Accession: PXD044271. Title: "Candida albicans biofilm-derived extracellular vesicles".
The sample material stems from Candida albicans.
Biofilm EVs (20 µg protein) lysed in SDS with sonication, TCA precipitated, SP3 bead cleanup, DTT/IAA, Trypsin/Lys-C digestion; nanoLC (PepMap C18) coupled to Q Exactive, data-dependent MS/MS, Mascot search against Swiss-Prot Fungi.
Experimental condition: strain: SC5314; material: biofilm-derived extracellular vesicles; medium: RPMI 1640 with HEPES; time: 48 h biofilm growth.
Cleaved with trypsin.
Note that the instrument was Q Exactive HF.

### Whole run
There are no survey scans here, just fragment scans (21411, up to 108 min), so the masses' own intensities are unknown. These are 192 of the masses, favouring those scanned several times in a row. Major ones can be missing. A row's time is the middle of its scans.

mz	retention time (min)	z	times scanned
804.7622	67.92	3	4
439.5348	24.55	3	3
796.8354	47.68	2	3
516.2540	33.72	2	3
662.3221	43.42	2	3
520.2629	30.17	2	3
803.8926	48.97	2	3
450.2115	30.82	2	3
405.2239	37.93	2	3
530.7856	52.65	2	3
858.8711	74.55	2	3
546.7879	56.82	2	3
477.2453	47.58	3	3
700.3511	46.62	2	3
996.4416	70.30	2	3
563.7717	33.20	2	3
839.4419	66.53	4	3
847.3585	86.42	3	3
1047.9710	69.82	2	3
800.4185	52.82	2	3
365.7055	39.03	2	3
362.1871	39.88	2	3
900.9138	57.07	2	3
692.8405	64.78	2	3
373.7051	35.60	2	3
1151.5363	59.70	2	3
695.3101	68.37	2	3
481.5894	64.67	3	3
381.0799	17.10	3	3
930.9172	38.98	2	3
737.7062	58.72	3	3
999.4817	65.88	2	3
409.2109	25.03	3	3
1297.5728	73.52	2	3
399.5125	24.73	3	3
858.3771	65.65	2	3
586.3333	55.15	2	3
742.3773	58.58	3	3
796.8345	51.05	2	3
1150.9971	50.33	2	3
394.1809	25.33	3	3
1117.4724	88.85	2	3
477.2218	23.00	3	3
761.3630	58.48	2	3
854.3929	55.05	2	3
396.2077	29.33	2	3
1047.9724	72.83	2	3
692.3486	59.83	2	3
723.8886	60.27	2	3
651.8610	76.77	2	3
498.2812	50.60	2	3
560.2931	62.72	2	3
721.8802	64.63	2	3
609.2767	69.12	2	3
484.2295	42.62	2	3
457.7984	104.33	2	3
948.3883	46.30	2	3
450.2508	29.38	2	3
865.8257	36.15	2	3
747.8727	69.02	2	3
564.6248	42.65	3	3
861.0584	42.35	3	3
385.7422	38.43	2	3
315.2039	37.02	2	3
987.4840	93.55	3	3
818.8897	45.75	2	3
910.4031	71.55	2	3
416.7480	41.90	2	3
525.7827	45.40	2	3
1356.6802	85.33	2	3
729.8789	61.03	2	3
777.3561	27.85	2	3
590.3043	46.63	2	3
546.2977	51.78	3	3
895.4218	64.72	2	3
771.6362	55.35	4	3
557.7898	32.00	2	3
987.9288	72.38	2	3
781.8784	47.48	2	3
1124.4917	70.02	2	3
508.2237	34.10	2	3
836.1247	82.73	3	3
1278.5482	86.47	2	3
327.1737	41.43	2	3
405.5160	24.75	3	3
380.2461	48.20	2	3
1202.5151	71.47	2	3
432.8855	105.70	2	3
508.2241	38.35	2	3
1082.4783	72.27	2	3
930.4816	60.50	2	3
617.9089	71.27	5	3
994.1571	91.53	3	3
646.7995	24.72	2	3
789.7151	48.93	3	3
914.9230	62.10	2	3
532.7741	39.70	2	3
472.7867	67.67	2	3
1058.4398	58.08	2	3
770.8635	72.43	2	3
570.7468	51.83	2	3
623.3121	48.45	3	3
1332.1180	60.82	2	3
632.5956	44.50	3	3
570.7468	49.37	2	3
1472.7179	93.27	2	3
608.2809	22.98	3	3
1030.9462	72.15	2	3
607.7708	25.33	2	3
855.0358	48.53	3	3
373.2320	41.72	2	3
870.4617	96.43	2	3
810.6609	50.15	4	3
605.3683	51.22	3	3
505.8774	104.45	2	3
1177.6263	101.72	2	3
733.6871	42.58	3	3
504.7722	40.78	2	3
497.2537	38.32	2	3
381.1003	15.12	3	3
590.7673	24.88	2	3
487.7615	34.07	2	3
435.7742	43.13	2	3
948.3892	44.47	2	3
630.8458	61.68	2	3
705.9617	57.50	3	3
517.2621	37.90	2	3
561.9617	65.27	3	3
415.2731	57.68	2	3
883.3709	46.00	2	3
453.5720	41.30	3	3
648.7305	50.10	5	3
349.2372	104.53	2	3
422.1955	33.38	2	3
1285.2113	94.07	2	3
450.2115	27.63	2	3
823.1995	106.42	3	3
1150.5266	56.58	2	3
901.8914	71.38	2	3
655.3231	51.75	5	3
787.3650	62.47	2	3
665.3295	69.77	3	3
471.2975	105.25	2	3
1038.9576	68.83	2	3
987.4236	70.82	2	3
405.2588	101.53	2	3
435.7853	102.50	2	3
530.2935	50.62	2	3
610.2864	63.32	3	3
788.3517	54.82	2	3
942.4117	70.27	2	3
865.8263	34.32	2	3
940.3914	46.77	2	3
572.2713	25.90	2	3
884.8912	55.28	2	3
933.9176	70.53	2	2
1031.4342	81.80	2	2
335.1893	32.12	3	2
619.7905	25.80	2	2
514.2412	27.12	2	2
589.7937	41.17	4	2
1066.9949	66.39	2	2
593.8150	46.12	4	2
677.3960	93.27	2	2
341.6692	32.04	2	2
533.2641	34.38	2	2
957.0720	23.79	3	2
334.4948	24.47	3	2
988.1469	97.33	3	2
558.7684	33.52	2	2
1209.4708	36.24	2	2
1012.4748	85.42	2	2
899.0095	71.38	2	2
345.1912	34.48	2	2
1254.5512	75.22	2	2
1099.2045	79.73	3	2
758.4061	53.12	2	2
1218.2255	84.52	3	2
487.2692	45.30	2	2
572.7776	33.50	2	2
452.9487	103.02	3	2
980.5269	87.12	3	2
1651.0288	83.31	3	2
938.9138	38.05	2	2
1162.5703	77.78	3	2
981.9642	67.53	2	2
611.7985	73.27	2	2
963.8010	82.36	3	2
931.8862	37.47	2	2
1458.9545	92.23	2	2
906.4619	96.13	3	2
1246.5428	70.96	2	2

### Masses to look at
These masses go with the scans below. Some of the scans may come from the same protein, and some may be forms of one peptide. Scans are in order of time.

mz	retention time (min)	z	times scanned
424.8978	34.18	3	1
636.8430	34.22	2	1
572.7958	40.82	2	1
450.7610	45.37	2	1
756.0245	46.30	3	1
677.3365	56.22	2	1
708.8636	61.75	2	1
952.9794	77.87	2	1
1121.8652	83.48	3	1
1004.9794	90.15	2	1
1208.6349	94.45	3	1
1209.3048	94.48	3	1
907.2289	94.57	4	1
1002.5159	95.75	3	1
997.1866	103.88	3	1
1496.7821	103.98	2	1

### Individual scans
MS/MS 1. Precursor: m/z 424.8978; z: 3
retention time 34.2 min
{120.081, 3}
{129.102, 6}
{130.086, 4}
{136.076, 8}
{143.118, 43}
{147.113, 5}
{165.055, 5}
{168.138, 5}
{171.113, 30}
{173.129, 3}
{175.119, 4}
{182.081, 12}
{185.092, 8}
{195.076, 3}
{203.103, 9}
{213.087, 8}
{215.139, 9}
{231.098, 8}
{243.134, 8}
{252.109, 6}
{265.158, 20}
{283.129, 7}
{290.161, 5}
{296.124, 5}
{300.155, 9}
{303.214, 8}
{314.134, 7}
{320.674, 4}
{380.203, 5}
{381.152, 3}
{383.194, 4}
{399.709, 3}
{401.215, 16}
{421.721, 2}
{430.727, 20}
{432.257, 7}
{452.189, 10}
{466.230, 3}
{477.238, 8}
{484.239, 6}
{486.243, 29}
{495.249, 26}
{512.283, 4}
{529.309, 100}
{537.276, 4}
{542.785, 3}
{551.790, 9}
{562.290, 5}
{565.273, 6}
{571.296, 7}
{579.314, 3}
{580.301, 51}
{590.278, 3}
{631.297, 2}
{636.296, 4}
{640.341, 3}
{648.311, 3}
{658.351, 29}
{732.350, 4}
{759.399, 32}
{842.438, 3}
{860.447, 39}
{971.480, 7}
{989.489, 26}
Assigned peaks: 147.113 y1 +K; 303.214 y2 +R; 432.257 y3 +E; 529.309 y4 +P; 265.158 y4 2+; 658.351 y5 +E; 759.399 y6 +T; 380.203 y6 2+; 860.447 y7 +T; 430.727 y7 2+; 989.489 y8 +E; 495.249 y8 2+; 551.790 y9 2+ +I; 580.301 y10 2+ +G; 171.113 b2 +LG; 129.102 y1-H2O; 130.086 y1-NH3; 512.283 y4-NH3; 640.341 y5-H2O; 320.674 y5-H2O 2+; 842.438 y7-H2O; 421.721 y7-H2O 2+; 971.480 y8-H2O; 486.243 y8-H2O 2+; 542.785 y9-H2O 2+; 571.296 y10-H2O 2+; 143.118 a2; 185.092 internal-TT-H2O; 203.103 internal-TT; 213.087 internal-ET-H2O; 215.139 internal-IE-CO; 231.098 internal-ET; 243.134 internal-IE; 300.155 internal-GIE
What it could be:
1. LGIETTEPERK [very high]

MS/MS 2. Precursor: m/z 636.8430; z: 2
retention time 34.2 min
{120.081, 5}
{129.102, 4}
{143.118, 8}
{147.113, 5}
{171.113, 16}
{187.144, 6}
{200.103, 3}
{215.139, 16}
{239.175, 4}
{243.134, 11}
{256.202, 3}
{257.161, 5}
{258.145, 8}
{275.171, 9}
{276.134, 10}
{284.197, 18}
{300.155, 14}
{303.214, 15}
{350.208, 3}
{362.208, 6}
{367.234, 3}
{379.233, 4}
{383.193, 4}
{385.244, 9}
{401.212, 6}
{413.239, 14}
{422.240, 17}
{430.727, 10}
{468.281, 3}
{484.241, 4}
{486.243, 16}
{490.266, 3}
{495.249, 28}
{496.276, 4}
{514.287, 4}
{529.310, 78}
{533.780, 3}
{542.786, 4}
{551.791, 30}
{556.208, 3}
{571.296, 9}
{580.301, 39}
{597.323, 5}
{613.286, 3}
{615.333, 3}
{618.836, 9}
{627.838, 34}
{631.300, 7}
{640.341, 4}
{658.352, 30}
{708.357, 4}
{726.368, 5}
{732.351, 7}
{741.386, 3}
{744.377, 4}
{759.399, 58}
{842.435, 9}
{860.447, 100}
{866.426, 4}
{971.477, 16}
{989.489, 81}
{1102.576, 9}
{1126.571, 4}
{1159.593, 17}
Same neutral mass as scan 1, at another charge and at about the same time. Recurring here: that scan's y5, y6, y7, y7 2+, y8, y8 2+, y9 2+ and y10 2+.
Assigned peaks: 147.113 y1 +K; 303.214 y2 +R; 529.310 y4 +PE; 658.352 y5 +E; 759.399 y6 +T; 860.447 y7 +T; 430.727 y7 2+; 989.489 y8 +E; 495.249 y8 2+; 1102.576 y9 +I; 551.791 y9 2+; 1159.593 y10 +G; 580.301 y10 2+; 171.113 b2 +LG; 284.197 b3 +I; 413.239 b4 +E; 514.287 b5 +T; 615.333 b6 +T; 744.377 b7 +E; 1126.571 b10 +PER; 129.102 y1-H2O; 640.341 y5-H2O; 741.386 y6-H2O; 842.435 y7-H2O; 971.477 y8-H2O; 486.243 y8-H2O 2+; 542.786 y9-H2O 2+; 571.296 y10-H2O 2+; 496.276 b5-H2O; 597.323 b6-H2O; 726.368 b7-H2O; 143.118 a2; 256.202 a3; 385.244 a4; 627.838 precursor-H2O 2+; 215.139 internal-IE-CO; 243.134 internal-IE; 300.155 internal-GIE
What it could be:
1. LGIETTEPERK [very high]

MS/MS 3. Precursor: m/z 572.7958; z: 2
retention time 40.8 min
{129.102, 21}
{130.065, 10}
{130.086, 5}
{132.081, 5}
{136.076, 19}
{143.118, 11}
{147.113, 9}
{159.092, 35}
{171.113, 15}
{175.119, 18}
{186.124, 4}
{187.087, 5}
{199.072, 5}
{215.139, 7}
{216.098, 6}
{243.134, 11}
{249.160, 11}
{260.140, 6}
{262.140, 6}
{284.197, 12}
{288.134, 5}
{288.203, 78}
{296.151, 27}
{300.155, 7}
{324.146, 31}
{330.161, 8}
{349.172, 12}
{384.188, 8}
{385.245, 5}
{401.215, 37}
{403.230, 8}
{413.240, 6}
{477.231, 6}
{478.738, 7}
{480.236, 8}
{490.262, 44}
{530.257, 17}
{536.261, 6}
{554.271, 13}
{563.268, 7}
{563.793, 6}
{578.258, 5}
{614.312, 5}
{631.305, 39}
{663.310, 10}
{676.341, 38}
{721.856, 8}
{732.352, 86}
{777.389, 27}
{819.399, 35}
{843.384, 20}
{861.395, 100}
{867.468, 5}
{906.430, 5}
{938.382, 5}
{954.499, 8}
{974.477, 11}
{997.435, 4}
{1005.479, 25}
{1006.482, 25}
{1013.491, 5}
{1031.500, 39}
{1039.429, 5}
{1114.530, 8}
Compared with scan 2, the neutral mass is about 128.09 Da lighter. The peaks in common include scan 2's b2, b3 and b4. Moved by the same mass: scan 2's y2 to 175.119 (y1 here), y4 to 401.215 (y3 here), y5 to 530.257 (y4 here), y6 to 631.305 (y5 here), y7 to 732.352 (y6 here).
Assigned peaks: 175.119 y1 +R; 401.215 y3 +PE; 530.257 y4 +E; 631.305 y5 +T; 732.352 y6 +T; 861.395 y7 +E; 974.477 y8 +I; 1031.500 y9 +G; 171.113 b2 +LG; 284.197 b3 +I; 413.240 b4 +E; 384.188 y3-NH3; 843.384 y7-H2O; 478.738 y8-H2O 2+; 1013.491 y9-H2O; 143.118 a2; 385.245 a4; 563.793 precursor-H2O 2+; 215.139 internal-IE-CO; 243.134 internal-IE; 300.155 internal-GIE
What it could be:
1. LGIETTEPER [very high]
Probable co-eluting peptide: HWGVWQSDK, 2+, precursor 571.77. Ions: 147.113 y1; 262.140 y2; 324.146 b2; 349.172 y3; 477.231 y4; 480.236 b4; 663.310 y5; 819.399 y7; 1005.479 y8

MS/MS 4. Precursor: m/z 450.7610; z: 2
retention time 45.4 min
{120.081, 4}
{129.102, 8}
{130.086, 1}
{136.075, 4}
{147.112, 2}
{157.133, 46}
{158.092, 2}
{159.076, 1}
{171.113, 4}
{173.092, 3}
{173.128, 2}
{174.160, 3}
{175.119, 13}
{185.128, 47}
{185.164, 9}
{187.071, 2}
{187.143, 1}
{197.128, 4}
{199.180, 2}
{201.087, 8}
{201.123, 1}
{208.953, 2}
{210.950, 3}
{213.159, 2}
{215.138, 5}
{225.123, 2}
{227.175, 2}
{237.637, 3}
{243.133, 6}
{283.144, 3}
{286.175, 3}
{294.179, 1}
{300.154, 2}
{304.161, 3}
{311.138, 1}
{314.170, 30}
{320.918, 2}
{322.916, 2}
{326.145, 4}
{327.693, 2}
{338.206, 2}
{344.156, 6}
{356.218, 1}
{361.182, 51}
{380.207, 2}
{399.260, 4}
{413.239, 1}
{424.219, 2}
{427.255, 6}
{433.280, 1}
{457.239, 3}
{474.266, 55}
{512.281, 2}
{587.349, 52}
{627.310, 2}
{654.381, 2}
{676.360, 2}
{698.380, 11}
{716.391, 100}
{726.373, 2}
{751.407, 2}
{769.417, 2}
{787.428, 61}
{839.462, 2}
Assigned peaks: 175.119 y1 +R; 304.161 y2 +E; 361.182 y3 +G; 474.266 y4 +I; 237.637 y4 2+; 587.349 y5 +L; 294.179 y5 2+; 716.391 y6 +E; 787.428 y7 +A; 185.128 b2 +LA; 314.170 b3 +E; 427.255 b4 +L; 158.092 y1-NH3; 344.156 y3-NH3; 457.239 y4-NH3; 698.380 y6-H2O; 769.417 y7-H2O; 157.133 a2; 286.175 a3; 399.260 a4; 159.076 internal-GE-CO; 171.113 internal-IG; 173.092 internal-AE-CO; 187.071 internal-GE; 199.180 internal-LI-CO; 201.087 internal-AE; 215.138 internal-EL-CO; 225.123 internal-EL-H2O; 227.175 internal-LI; 243.133 internal-EL; 300.154 internal-IGE; 338.206 internal-ELI-H2O; 356.218 internal-ELI; 413.239 internal-ELIG
What it could be:
1. LAELIGER [very high]

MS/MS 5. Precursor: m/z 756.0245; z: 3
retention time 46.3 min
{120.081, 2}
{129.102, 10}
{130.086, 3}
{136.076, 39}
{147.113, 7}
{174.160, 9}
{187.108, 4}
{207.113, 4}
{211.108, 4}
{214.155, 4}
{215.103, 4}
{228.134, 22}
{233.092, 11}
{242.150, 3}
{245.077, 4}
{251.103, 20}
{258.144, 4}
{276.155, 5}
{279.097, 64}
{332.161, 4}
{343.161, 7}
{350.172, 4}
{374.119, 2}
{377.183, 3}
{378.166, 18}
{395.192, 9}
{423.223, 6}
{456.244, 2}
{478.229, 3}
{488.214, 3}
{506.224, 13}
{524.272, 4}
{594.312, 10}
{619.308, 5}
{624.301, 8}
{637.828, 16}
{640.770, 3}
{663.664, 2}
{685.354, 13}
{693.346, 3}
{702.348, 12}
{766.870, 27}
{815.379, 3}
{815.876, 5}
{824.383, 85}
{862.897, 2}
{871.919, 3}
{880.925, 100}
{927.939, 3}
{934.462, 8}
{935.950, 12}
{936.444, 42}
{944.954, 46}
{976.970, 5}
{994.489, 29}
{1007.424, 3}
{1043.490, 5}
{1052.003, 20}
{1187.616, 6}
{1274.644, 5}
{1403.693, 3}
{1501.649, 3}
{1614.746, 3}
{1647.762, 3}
Assigned peaks: 147.113 y1 +K; 276.155 y2 +E; 423.223 y3 +F; 524.272 y4 +T; 934.462 y8; 1187.616 y10 +PR; 594.312 y10 2+; 1274.644 y11 +S; 637.828 y11 2+; 1403.693 y12 +E; 702.348 y12 2+; 766.870 y13 2+ +E; 1647.762 y14 +D; 824.383 y14 2+; 880.925 y15 2+ +I; 944.954 y16 2+ +Q; 994.489 y17 2+ +V; 1052.003 y18 2+ +D; 279.097 b2 +YD; 378.166 b3 +V; 506.224 b4 +Q; 619.308 b5 +I; 1614.746 b14; 129.102 y1-H2O; 130.086 y1-NH3; 258.144 y2-H2O; 693.346 y12-H2O 2+; 815.379 y14-H2O 2+; 815.876 y14-NH3 2+; 935.950 y16-H2O 2+; 936.444 y16-NH3 2+; 1043.490 y18-NH3 2+; 488.214 b4-H2O; 862.897 b15-H2O 2+; 251.103 a2; 350.172 a3; 478.229 a4; 187.108 internal-DV-CO; 214.155 internal-QI-CO; 215.103 internal-DV; 228.134 internal-VQ; 242.150 internal-QI; 245.077 internal-DE; 343.161 internal-DVQ; 374.119 internal-DEE; 377.183 internal-QTF; 456.244 internal-DVQI; 120.081 F immonium; 136.076 Y immonium
What it could be:
1. YDVQIDEESPRPGQQTFEK [very high]

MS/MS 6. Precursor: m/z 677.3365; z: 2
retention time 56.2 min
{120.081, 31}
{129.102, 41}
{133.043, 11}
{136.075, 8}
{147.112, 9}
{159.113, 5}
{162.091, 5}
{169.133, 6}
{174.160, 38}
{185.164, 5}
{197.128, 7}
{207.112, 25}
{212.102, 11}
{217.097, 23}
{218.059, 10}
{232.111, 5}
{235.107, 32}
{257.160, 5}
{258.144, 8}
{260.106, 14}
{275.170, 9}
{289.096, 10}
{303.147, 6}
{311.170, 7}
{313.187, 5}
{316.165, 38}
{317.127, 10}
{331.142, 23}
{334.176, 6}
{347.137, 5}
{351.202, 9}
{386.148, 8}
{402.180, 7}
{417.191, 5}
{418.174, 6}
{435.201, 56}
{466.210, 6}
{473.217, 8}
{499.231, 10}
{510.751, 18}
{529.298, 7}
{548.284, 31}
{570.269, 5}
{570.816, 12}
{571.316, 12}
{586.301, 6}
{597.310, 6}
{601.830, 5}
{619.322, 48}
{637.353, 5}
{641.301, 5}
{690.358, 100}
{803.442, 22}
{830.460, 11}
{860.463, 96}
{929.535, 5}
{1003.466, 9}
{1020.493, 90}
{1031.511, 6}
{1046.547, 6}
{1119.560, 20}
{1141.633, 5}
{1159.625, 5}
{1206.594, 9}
Assigned peaks: 147.112 y1 +K; 275.170 y2 +Q; 435.201 y3 +C[Carbamidomethyl]; 548.284 y4 +I; 619.322 y5 +A; 690.358 y6 +A; 803.442 y7 +I; 860.463 y8 +G; 1020.493 y9 +C[Carbamidomethyl]; 510.751 y9 2+; 1119.560 y10 +V; 1206.594 y11 +S; 235.107 b2 +FS; 334.176 b3 +V; 129.102 y1-H2O; 257.160 y2-H2O; 258.144 y2-NH3; 417.191 y3-H2O; 418.174 y3-NH3; 1003.466 y9-NH3; 217.097 b2-H2O; 316.165 b3-H2O; 207.112 a2; 218.059 internal-C[Carbamidomethyl]G; 232.111 internal-VC[Carbamidomethyl]-CO; 260.106 internal-VC[Carbamidomethyl]; 289.096 internal-C[Carbamidomethyl]Q; 313.187 internal-GIAA; 317.127 internal-VC[Carbamidomethyl]G; 331.142 internal-C[Carbamidomethyl]GI; 347.137 internal-SVC[Carbamidomethyl]; 402.180 internal-IC[Carbamidomethyl]Q; 473.217 internal-AIC[Carbamidomethyl]Q; 120.081 F immonium; 133.043 C(cam) immonium
What it could be:
1. FSVC[Carbamidomethyl]GIAAIC[Carbamidomethyl]QK [very high]

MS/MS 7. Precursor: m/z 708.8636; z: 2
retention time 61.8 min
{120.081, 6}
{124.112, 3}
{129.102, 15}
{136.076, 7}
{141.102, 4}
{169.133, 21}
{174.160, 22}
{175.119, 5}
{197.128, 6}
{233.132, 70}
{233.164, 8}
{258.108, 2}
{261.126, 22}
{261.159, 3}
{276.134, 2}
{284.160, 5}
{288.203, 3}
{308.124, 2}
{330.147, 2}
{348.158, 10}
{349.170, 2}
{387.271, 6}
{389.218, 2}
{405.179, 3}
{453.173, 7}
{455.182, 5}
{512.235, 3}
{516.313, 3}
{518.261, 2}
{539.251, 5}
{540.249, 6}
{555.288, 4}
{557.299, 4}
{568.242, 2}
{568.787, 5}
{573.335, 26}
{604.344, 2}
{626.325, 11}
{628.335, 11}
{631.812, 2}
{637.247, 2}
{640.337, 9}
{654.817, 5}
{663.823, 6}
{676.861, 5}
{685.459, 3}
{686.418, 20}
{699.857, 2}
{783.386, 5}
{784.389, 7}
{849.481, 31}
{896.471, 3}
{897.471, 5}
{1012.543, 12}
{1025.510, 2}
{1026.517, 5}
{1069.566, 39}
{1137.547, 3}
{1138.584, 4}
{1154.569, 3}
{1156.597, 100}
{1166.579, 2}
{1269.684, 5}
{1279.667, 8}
Assigned peaks: 175.119 y1 +R; 288.203 y2 +L; 387.271 y3 +V; 516.313 y4 +E; 573.335 y5 +G; 686.418 y6 +L; 849.481 y7 +Y; 1012.543 y8 +Y; 1069.566 y9 +G; 1156.597 y10 +S; 1269.684 y11 +I; 261.126 b2 +M[Oxidation]I; 348.158 b3 +S; 405.179 b4 +G; 568.242 b5 +Y; 1138.584 y10-H2O; 197.128 b2-CH4SO; 284.160 b3-CH4SO; 330.147 b3-H2O; 233.132 a2; 540.249 a5; 676.861 precursor-CH4SO 2+; 699.857 precursor-H2O 2+; 308.124 internal-SGY; 136.076 Y immonium
What it could be:
1. M[Oxidation]ISGYYLGEVLR [very high]
Probable co-eluting peptide: LFQEIGTLYSDK, 2+, precursor 707.37. Ions: 261.159 b2; 349.170 y3; 389.218 b3; 512.235 y4; 518.261 b4; 783.386 y7; 896.471 y8; 1025.510 y9

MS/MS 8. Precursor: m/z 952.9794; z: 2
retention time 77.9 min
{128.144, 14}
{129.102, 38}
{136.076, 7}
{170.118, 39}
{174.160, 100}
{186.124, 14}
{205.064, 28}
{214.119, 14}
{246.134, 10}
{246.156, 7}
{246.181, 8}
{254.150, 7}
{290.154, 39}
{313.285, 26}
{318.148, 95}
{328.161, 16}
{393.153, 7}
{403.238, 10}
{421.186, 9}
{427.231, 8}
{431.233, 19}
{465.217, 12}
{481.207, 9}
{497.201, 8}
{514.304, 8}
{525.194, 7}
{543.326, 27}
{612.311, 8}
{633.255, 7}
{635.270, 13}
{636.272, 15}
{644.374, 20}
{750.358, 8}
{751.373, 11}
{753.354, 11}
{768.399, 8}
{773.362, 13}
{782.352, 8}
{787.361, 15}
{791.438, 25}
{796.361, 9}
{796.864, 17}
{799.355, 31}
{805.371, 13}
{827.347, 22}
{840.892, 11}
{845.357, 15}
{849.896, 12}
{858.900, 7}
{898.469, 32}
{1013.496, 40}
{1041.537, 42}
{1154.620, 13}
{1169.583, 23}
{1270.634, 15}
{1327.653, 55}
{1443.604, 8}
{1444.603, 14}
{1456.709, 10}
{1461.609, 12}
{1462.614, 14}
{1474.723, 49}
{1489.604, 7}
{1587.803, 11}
Assigned peaks: 246.181 y2 +VK; 898.469 y8; 1013.496 y9 +N[Deamidated]; 1169.583 y11 +GV; 1270.634 y12 +T; 1327.653 y13 +G; 1474.723 y14 +F; 1587.803 y15 +I; 205.064 b2 +M[Oxidation]G; 318.148 b3 +L; 431.233 b4 +I; 129.102 y1-H2O; 1456.709 y14-H2O; 254.150 b3-CH4SO; 514.304 b5-CH4SO; 290.154 a3; 403.238 a4; 497.201 internal-AYFD; 136.076 Y immonium
What it could be:
1. M[Oxidation]GLIFGTGVN[Deamidated]GAYFDVVK [very high]

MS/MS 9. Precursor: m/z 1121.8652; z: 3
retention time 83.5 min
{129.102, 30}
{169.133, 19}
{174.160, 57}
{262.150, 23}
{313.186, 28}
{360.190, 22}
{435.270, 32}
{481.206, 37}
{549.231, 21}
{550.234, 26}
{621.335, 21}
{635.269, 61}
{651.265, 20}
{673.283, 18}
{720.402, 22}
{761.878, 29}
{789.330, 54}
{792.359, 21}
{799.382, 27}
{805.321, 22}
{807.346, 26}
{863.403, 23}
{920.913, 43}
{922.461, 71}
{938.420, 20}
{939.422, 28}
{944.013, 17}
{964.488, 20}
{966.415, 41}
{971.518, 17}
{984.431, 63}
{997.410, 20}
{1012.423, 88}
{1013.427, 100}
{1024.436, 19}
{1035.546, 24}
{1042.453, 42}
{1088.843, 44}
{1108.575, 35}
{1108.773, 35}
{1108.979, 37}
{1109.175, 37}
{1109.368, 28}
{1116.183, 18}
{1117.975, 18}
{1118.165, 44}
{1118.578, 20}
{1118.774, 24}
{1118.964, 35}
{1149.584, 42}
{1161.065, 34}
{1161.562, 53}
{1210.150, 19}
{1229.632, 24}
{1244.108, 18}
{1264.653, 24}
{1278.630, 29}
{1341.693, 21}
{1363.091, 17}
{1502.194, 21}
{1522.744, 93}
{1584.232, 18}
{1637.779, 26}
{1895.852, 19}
Assigned peaks: 435.270 y3 +LFR; 621.335 y5 +AD; 720.402 y6 +V; 922.461 y8 +SD; 1035.546 y9 +L; 1149.584 y10 +N; 1278.630 y11 +E; 1522.744 y13 +PF; 761.878 y13 2+; 1637.779 y14 +D; 1895.852 y16 +EE; 1161.065 y20 2+; 1502.194 y26 2+; 360.190 b3 +VPY; 792.359 b7; 1042.453 b9 +SY; 863.403 b15 2+; 920.913 b16 2+ +D; 939.422 y16-H2O 2+; 1024.436 b9-H2O; 169.133 a2; 313.186 internal-PSK; 1161.562 y20 2+ M+1
What it could be:
1. VPYVM[Oxidation]DASYPSKIEEDPFENLSDVADLFR at M+1 [high]

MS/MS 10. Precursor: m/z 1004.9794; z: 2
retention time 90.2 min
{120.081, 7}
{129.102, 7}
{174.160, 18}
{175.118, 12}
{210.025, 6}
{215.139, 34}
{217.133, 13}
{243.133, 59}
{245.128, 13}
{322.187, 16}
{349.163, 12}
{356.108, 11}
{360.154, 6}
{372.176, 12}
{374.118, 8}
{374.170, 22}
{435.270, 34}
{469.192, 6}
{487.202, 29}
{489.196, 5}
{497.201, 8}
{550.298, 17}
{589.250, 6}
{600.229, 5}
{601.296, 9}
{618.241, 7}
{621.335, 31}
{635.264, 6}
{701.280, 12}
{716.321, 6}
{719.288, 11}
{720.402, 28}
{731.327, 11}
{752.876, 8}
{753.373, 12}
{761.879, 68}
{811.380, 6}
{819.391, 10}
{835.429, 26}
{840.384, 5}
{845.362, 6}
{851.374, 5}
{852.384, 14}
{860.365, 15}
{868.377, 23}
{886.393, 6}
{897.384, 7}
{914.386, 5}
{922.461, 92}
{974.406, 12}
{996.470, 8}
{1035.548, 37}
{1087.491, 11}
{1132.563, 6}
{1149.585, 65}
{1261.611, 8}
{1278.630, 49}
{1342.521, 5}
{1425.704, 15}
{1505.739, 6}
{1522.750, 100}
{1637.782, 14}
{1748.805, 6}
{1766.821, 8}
Assigned peaks: 175.118 y1 +R; 322.187 y2 +F; 435.270 y3 +L; 550.298 y4 +D; 621.335 y5 +A; 720.402 y6 +V; 835.429 y7 +D; 922.461 y8 +S; 1035.548 y9 +L; 1149.585 y10 +N; 1278.630 y11 +E; 1425.704 y12 +F; 1522.750 y13 +P; 761.879 y13 2+; 1637.782 y14 +D; 819.391 y14 2+; 1766.821 y15 +E; 243.133 b2 +IE; 372.176 b3 +E; 487.202 b4 +D; 731.327 b6 +PF; 860.365 b7 +E; 974.406 b8 +N; 1087.491 b9 +L; 1132.563 y10-NH3; 1261.611 y11-NH3; 752.876 y13-H2O 2+; 753.373 y13-NH3 2+; 1748.805 y15-H2O; 469.192 b4-H2O; 215.139 a2; 996.470 precursor-NH3 2+; 217.133 internal-PF-CO; 245.128 internal-PF; 356.108 internal-EED-H2O; 360.154 internal-DPF; 374.118 internal-EED; 374.170 internal-PFE; 489.196 internal-EDPF; 601.296 internal-PFENL; 120.081 F immonium
What it could be:
1. IEEDPFENLSDVADLFR [very high]

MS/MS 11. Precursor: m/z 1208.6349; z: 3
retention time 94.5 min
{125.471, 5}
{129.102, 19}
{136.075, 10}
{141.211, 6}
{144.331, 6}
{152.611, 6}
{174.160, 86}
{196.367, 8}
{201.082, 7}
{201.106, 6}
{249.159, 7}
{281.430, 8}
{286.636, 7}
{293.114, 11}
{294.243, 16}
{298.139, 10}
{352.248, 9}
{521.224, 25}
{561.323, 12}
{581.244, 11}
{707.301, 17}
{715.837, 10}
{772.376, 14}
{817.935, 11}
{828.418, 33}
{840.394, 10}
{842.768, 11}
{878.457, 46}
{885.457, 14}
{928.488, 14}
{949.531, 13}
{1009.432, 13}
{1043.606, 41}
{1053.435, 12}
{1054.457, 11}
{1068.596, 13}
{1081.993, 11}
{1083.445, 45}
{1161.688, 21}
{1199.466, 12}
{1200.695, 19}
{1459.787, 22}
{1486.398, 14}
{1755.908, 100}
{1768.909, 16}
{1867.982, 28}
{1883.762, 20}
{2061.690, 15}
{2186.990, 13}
Assigned peaks: 561.323 y5; 1043.606 y11; 1755.908 y19; 878.457 y19 2+; 521.224 b4; 707.301 b5 +W; 828.418 b14 2+; 1768.909 b15 +I; 1867.982 b16 +V; 129.102 y1-H2O; 298.139 internal-PAE; 136.075 Y immonium
What it could be:
1. DIYEWPADVKDPIIIVPAEDGSGVGAAVIAALTEK at M+1 [low]

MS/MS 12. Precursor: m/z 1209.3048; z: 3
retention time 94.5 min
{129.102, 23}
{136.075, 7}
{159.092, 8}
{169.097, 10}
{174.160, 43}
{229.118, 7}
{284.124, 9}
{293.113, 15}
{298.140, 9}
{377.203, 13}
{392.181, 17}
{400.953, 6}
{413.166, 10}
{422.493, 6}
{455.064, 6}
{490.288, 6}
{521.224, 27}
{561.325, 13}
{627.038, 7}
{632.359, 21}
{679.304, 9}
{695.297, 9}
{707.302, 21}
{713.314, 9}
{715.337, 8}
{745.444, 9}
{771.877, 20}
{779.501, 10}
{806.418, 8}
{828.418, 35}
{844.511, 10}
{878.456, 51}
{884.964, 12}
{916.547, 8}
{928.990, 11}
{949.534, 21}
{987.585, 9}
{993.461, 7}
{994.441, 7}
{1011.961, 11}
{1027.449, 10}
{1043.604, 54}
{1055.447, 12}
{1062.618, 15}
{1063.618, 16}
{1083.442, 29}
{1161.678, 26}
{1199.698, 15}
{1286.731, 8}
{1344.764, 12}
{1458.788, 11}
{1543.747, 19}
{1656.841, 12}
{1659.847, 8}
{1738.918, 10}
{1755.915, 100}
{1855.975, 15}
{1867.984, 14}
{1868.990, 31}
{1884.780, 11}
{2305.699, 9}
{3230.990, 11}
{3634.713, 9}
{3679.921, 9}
Assigned peaks: 377.203 y3 +TEK; 490.288 y4 +L; 561.325 y5 +A; 632.359 y6 +A; 745.444 y7 +I; 844.511 y8 +V; 1043.604 y11 +GAA; 1199.698 y13 +GV; 1286.731 y14 +S; 1458.788 y16 +DG; 1755.915 y19 +PAE; 878.456 y19 2+; 229.118 b2 +DI; 392.181 b3 +Y; 521.224 b4 +E; 707.302 b5 +W; 715.337 b12 2+; 771.877 b13 2+ +I; 828.418 b14 2+ +I; 884.964 b15 2+ +I; 1867.984 b16 +V; 129.102 y1-H2O; 679.304 a5; 169.097 internal-PA; 284.124 internal-PAD; 293.113 internal-YE; 298.140 internal-PAE; 413.166 internal-PAED; 136.075 Y immonium; 159.092 W immonium; 1868.990 b16 M+1
What it could be:
1. DIYEWPADVKDPIIIVPAEDGSGVGAAVIAALTEK at M+3 [very high]

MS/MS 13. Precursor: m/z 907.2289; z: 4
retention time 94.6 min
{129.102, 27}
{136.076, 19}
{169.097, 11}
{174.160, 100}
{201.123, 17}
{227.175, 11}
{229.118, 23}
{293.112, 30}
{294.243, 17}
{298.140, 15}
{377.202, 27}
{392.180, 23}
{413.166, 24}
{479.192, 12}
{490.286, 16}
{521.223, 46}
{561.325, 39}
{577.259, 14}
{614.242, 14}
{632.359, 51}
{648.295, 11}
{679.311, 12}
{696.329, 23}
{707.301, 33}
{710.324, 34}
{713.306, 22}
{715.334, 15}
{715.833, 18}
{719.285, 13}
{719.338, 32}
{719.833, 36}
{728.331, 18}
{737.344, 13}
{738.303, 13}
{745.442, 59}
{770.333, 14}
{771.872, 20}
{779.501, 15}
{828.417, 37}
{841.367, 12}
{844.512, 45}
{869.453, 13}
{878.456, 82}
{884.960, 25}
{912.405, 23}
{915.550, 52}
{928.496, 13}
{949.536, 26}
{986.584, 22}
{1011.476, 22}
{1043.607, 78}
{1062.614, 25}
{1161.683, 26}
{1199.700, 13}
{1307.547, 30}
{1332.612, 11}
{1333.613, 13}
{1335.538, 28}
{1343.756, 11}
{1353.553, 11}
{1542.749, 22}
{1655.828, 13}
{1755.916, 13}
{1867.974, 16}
Assigned peaks: 377.202 y3 +TEK; 490.286 y4 +L; 561.325 y5 +A; 632.359 y6 +A; 745.442 y7 +I; 844.512 y8 +V; 915.550 y9 +A; 986.584 y10 +A; 1043.607 y11 +G; 1199.700 y13 +GV; 1343.756 y15 +GS; 1755.916 y19; 878.456 y19 2+; 229.118 b2 +DI; 392.180 b3 +Y; 521.223 b4 +E; 707.301 b5 +W; 1332.612 b11; 715.334 b12 2+ +P; 1542.749 b13 +I; 771.872 b13 2+; 1655.828 b14 +I; 828.417 b14 2+; 884.960 b15 2+ +I; 1867.974 b16 +V; 129.102 y1-H2O; 869.453 y19-H2O 2+; 201.123 a2; 679.311 a5; 169.097 internal-PA; 227.175 internal-II; 293.112 internal-YE; 298.140 internal-PAE; 413.166 internal-PAED; 479.192 internal-YEW; 136.076 Y immonium; 715.833 b12 2+ M+1; 1333.613 b11 M+1
What it could be:
1. DIYEWPADVKDPIIIVPAEDGSGVGAAVIAALTEK at M+3 [very high]

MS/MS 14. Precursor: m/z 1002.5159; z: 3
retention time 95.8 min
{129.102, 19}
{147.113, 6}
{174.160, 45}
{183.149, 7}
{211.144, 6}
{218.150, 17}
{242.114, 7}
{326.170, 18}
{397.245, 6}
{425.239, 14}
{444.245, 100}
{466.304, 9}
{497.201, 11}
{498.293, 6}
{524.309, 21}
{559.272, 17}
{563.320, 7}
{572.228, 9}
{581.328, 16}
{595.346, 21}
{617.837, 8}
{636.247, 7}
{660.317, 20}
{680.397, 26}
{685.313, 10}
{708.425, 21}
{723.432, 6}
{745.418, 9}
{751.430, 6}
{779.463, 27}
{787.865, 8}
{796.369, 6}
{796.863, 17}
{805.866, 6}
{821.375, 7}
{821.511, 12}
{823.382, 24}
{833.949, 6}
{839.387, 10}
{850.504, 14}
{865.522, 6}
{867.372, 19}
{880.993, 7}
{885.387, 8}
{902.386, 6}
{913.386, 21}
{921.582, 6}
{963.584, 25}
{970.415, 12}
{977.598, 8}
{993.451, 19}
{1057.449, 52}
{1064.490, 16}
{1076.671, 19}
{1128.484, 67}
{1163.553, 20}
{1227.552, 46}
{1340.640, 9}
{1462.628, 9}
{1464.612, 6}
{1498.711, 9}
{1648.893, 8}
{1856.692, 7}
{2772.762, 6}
Assigned peaks: 147.113 y1 +K; 218.150 y2 +A; 444.245 y4 +PE; 559.272 y5 +D; 660.317 y6 +T; 823.382 y7 +Y; 970.415 y8 +M[Oxidation]; 1057.449 y9 +S; 1128.484 y10 +A; 1227.552 y11 +V; 1340.640 y12 +L; 1498.711 y14 +GT; 466.304 b5; 581.328 b6 +D; 680.397 b7 +V; 779.463 b8 +V; 850.504 b9 +A; 963.584 b10 +L; 1076.671 b11 +I; 993.451 y9-CH4SO; 1064.490 y10-CH4SO; 1163.553 y11-CH4SO; 563.320 b6-H2O; 1648.893 b17-NH3; 129.102 a2; 183.149 internal-PI-CO; 211.144 internal-PI; 326.170 internal-PID; 425.239 internal-VPID; 524.309 internal-PIDVV; 595.346 internal-PIDVVA
What it could be:
1. VGVPIDVVALINDTTGTLVASM[Oxidation]YTDPEAK [very high]

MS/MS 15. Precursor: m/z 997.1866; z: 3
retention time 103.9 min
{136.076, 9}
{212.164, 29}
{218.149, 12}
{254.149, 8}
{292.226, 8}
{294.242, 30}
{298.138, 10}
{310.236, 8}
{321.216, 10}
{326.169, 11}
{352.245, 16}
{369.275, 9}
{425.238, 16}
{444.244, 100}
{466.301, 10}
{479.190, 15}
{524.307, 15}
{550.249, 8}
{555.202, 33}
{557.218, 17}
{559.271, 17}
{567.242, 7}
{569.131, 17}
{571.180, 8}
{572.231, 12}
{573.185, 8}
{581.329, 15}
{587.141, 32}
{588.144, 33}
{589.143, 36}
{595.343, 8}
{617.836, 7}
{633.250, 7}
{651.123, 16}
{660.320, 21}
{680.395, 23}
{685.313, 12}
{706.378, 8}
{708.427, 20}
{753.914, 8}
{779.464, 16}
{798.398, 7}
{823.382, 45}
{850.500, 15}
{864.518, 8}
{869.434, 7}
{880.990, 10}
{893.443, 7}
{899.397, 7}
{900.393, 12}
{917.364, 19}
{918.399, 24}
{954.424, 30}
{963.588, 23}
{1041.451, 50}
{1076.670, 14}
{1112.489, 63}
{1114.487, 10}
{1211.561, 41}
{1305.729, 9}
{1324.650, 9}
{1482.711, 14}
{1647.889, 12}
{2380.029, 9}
Relative to scan 14, the neutral mass is about 15.99 Da lighter. Recurring here: scan 14's b9, b10, b11, y2, y4, y5, y6 and y7. Moved by the same mass: that scan's y8 to 954.424, y9 to 1041.451, y10 to 1112.489, y11 to 1211.561, y12 to 1324.650.
Assigned peaks: 218.149 y2 +AK; 444.244 y4 +PE; 559.271 y5 +D; 660.320 y6 +T; 823.382 y7 +Y; 954.424 y8 +M; 1041.451 y9 +S; 1112.489 y10 +A; 1211.561 y11 +V; 1324.650 y12 +L; 1482.711 y14 +GT; 466.301 b5; 581.329 b6 +D; 680.395 b7 +V; 779.464 b8 +V; 850.500 b9 +A; 963.588 b10 +L; 1076.670 b11 +I; 1305.729 b13 +ND; 1647.889 b17-H2O; 254.149 internal-GVP; 298.138 internal-PEA; 326.169 internal-PID; 425.238 internal-VPID; 524.307 internal-PIDVV; 595.343 internal-PIDVVA; 136.076 Y immonium
What it could be:
1. VGVPIDVVALINDTTGTLVASMYTDPEAK [very high]

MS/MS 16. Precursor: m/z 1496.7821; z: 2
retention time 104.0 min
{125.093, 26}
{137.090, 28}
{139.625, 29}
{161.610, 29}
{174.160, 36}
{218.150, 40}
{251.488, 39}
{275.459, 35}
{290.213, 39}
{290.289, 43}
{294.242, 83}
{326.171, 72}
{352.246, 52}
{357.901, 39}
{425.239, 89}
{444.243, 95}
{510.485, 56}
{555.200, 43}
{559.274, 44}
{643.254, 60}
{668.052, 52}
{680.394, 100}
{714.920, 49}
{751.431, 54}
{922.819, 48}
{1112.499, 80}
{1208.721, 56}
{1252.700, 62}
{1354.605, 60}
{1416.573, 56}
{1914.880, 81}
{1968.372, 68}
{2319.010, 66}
Assigned peaks: 218.150 y2 +AK; 444.243 y4 +PE; 559.274 y5 +D; 1112.499 y10; 680.394 b7
What it could be:
1. VGVPIDVVALINDTTGTLVASMYTDPEAK at M+3 [low]

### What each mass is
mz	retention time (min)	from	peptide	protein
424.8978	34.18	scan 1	LGIETTEPERK	HXK2
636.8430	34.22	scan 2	LGIETTEPERK	HXK2
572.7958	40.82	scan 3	LGIETTEPER	HXK2
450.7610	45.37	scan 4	LAELIGER	HXK2
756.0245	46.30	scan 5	YDVQIDEESPRPGQQTFEK	HXK2
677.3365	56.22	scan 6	FSVC[Carbamidomethyl]GIAAIC[Carbamidomethyl]QK	HXK2
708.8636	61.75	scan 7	M[Oxidation]ISGYYLGEVLR	HXK2
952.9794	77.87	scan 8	M[Oxidation]GLIFGTGVN[Deamidated]GAYFDVVK	HXK2
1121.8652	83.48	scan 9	VPYVM[Oxidation]DASYPSKIEEDPFENLSDVADLFR at M+1	HXK2
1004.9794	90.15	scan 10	IEEDPFENLSDVADLFR	HXK2
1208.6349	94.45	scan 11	DIYEWPADVKDPIIIVPAEDGSGVGAAVIAALTEK at M+1 (uncertain)	HXK2, if the peptide is right
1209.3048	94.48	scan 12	DIYEWPADVKDPIIIVPAEDGSGVGAAVIAALTEK at M+3	HXK2
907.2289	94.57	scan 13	DIYEWPADVKDPIIIVPAEDGSGVGAAVIAALTEK at M+3	HXK2
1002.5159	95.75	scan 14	VGVPIDVVALINDTTGTLVASM[Oxidation]YTDPEAK	HXK2
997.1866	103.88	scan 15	VGVPIDVVALINDTTGTLVASMYTDPEAK	HXK2
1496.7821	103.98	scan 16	VGVPIDVVALINDTTGTLVASMYTDPEAK at M+3 (uncertain)	HXK2, if the peptide is right

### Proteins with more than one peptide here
- Scans 1, 2, 3, 4, 5, 6, 7, 8, 9, 10, 12, 13, 14 and 15: 11 peptides of Hexokinase-2 (HXK2, P83776). These scans cover residues 198-244, 284-314, 338-366, 369-379, 384-391, 395-406 and 437-471 of its 484 residues. Scans 11 and 16 may belong here too.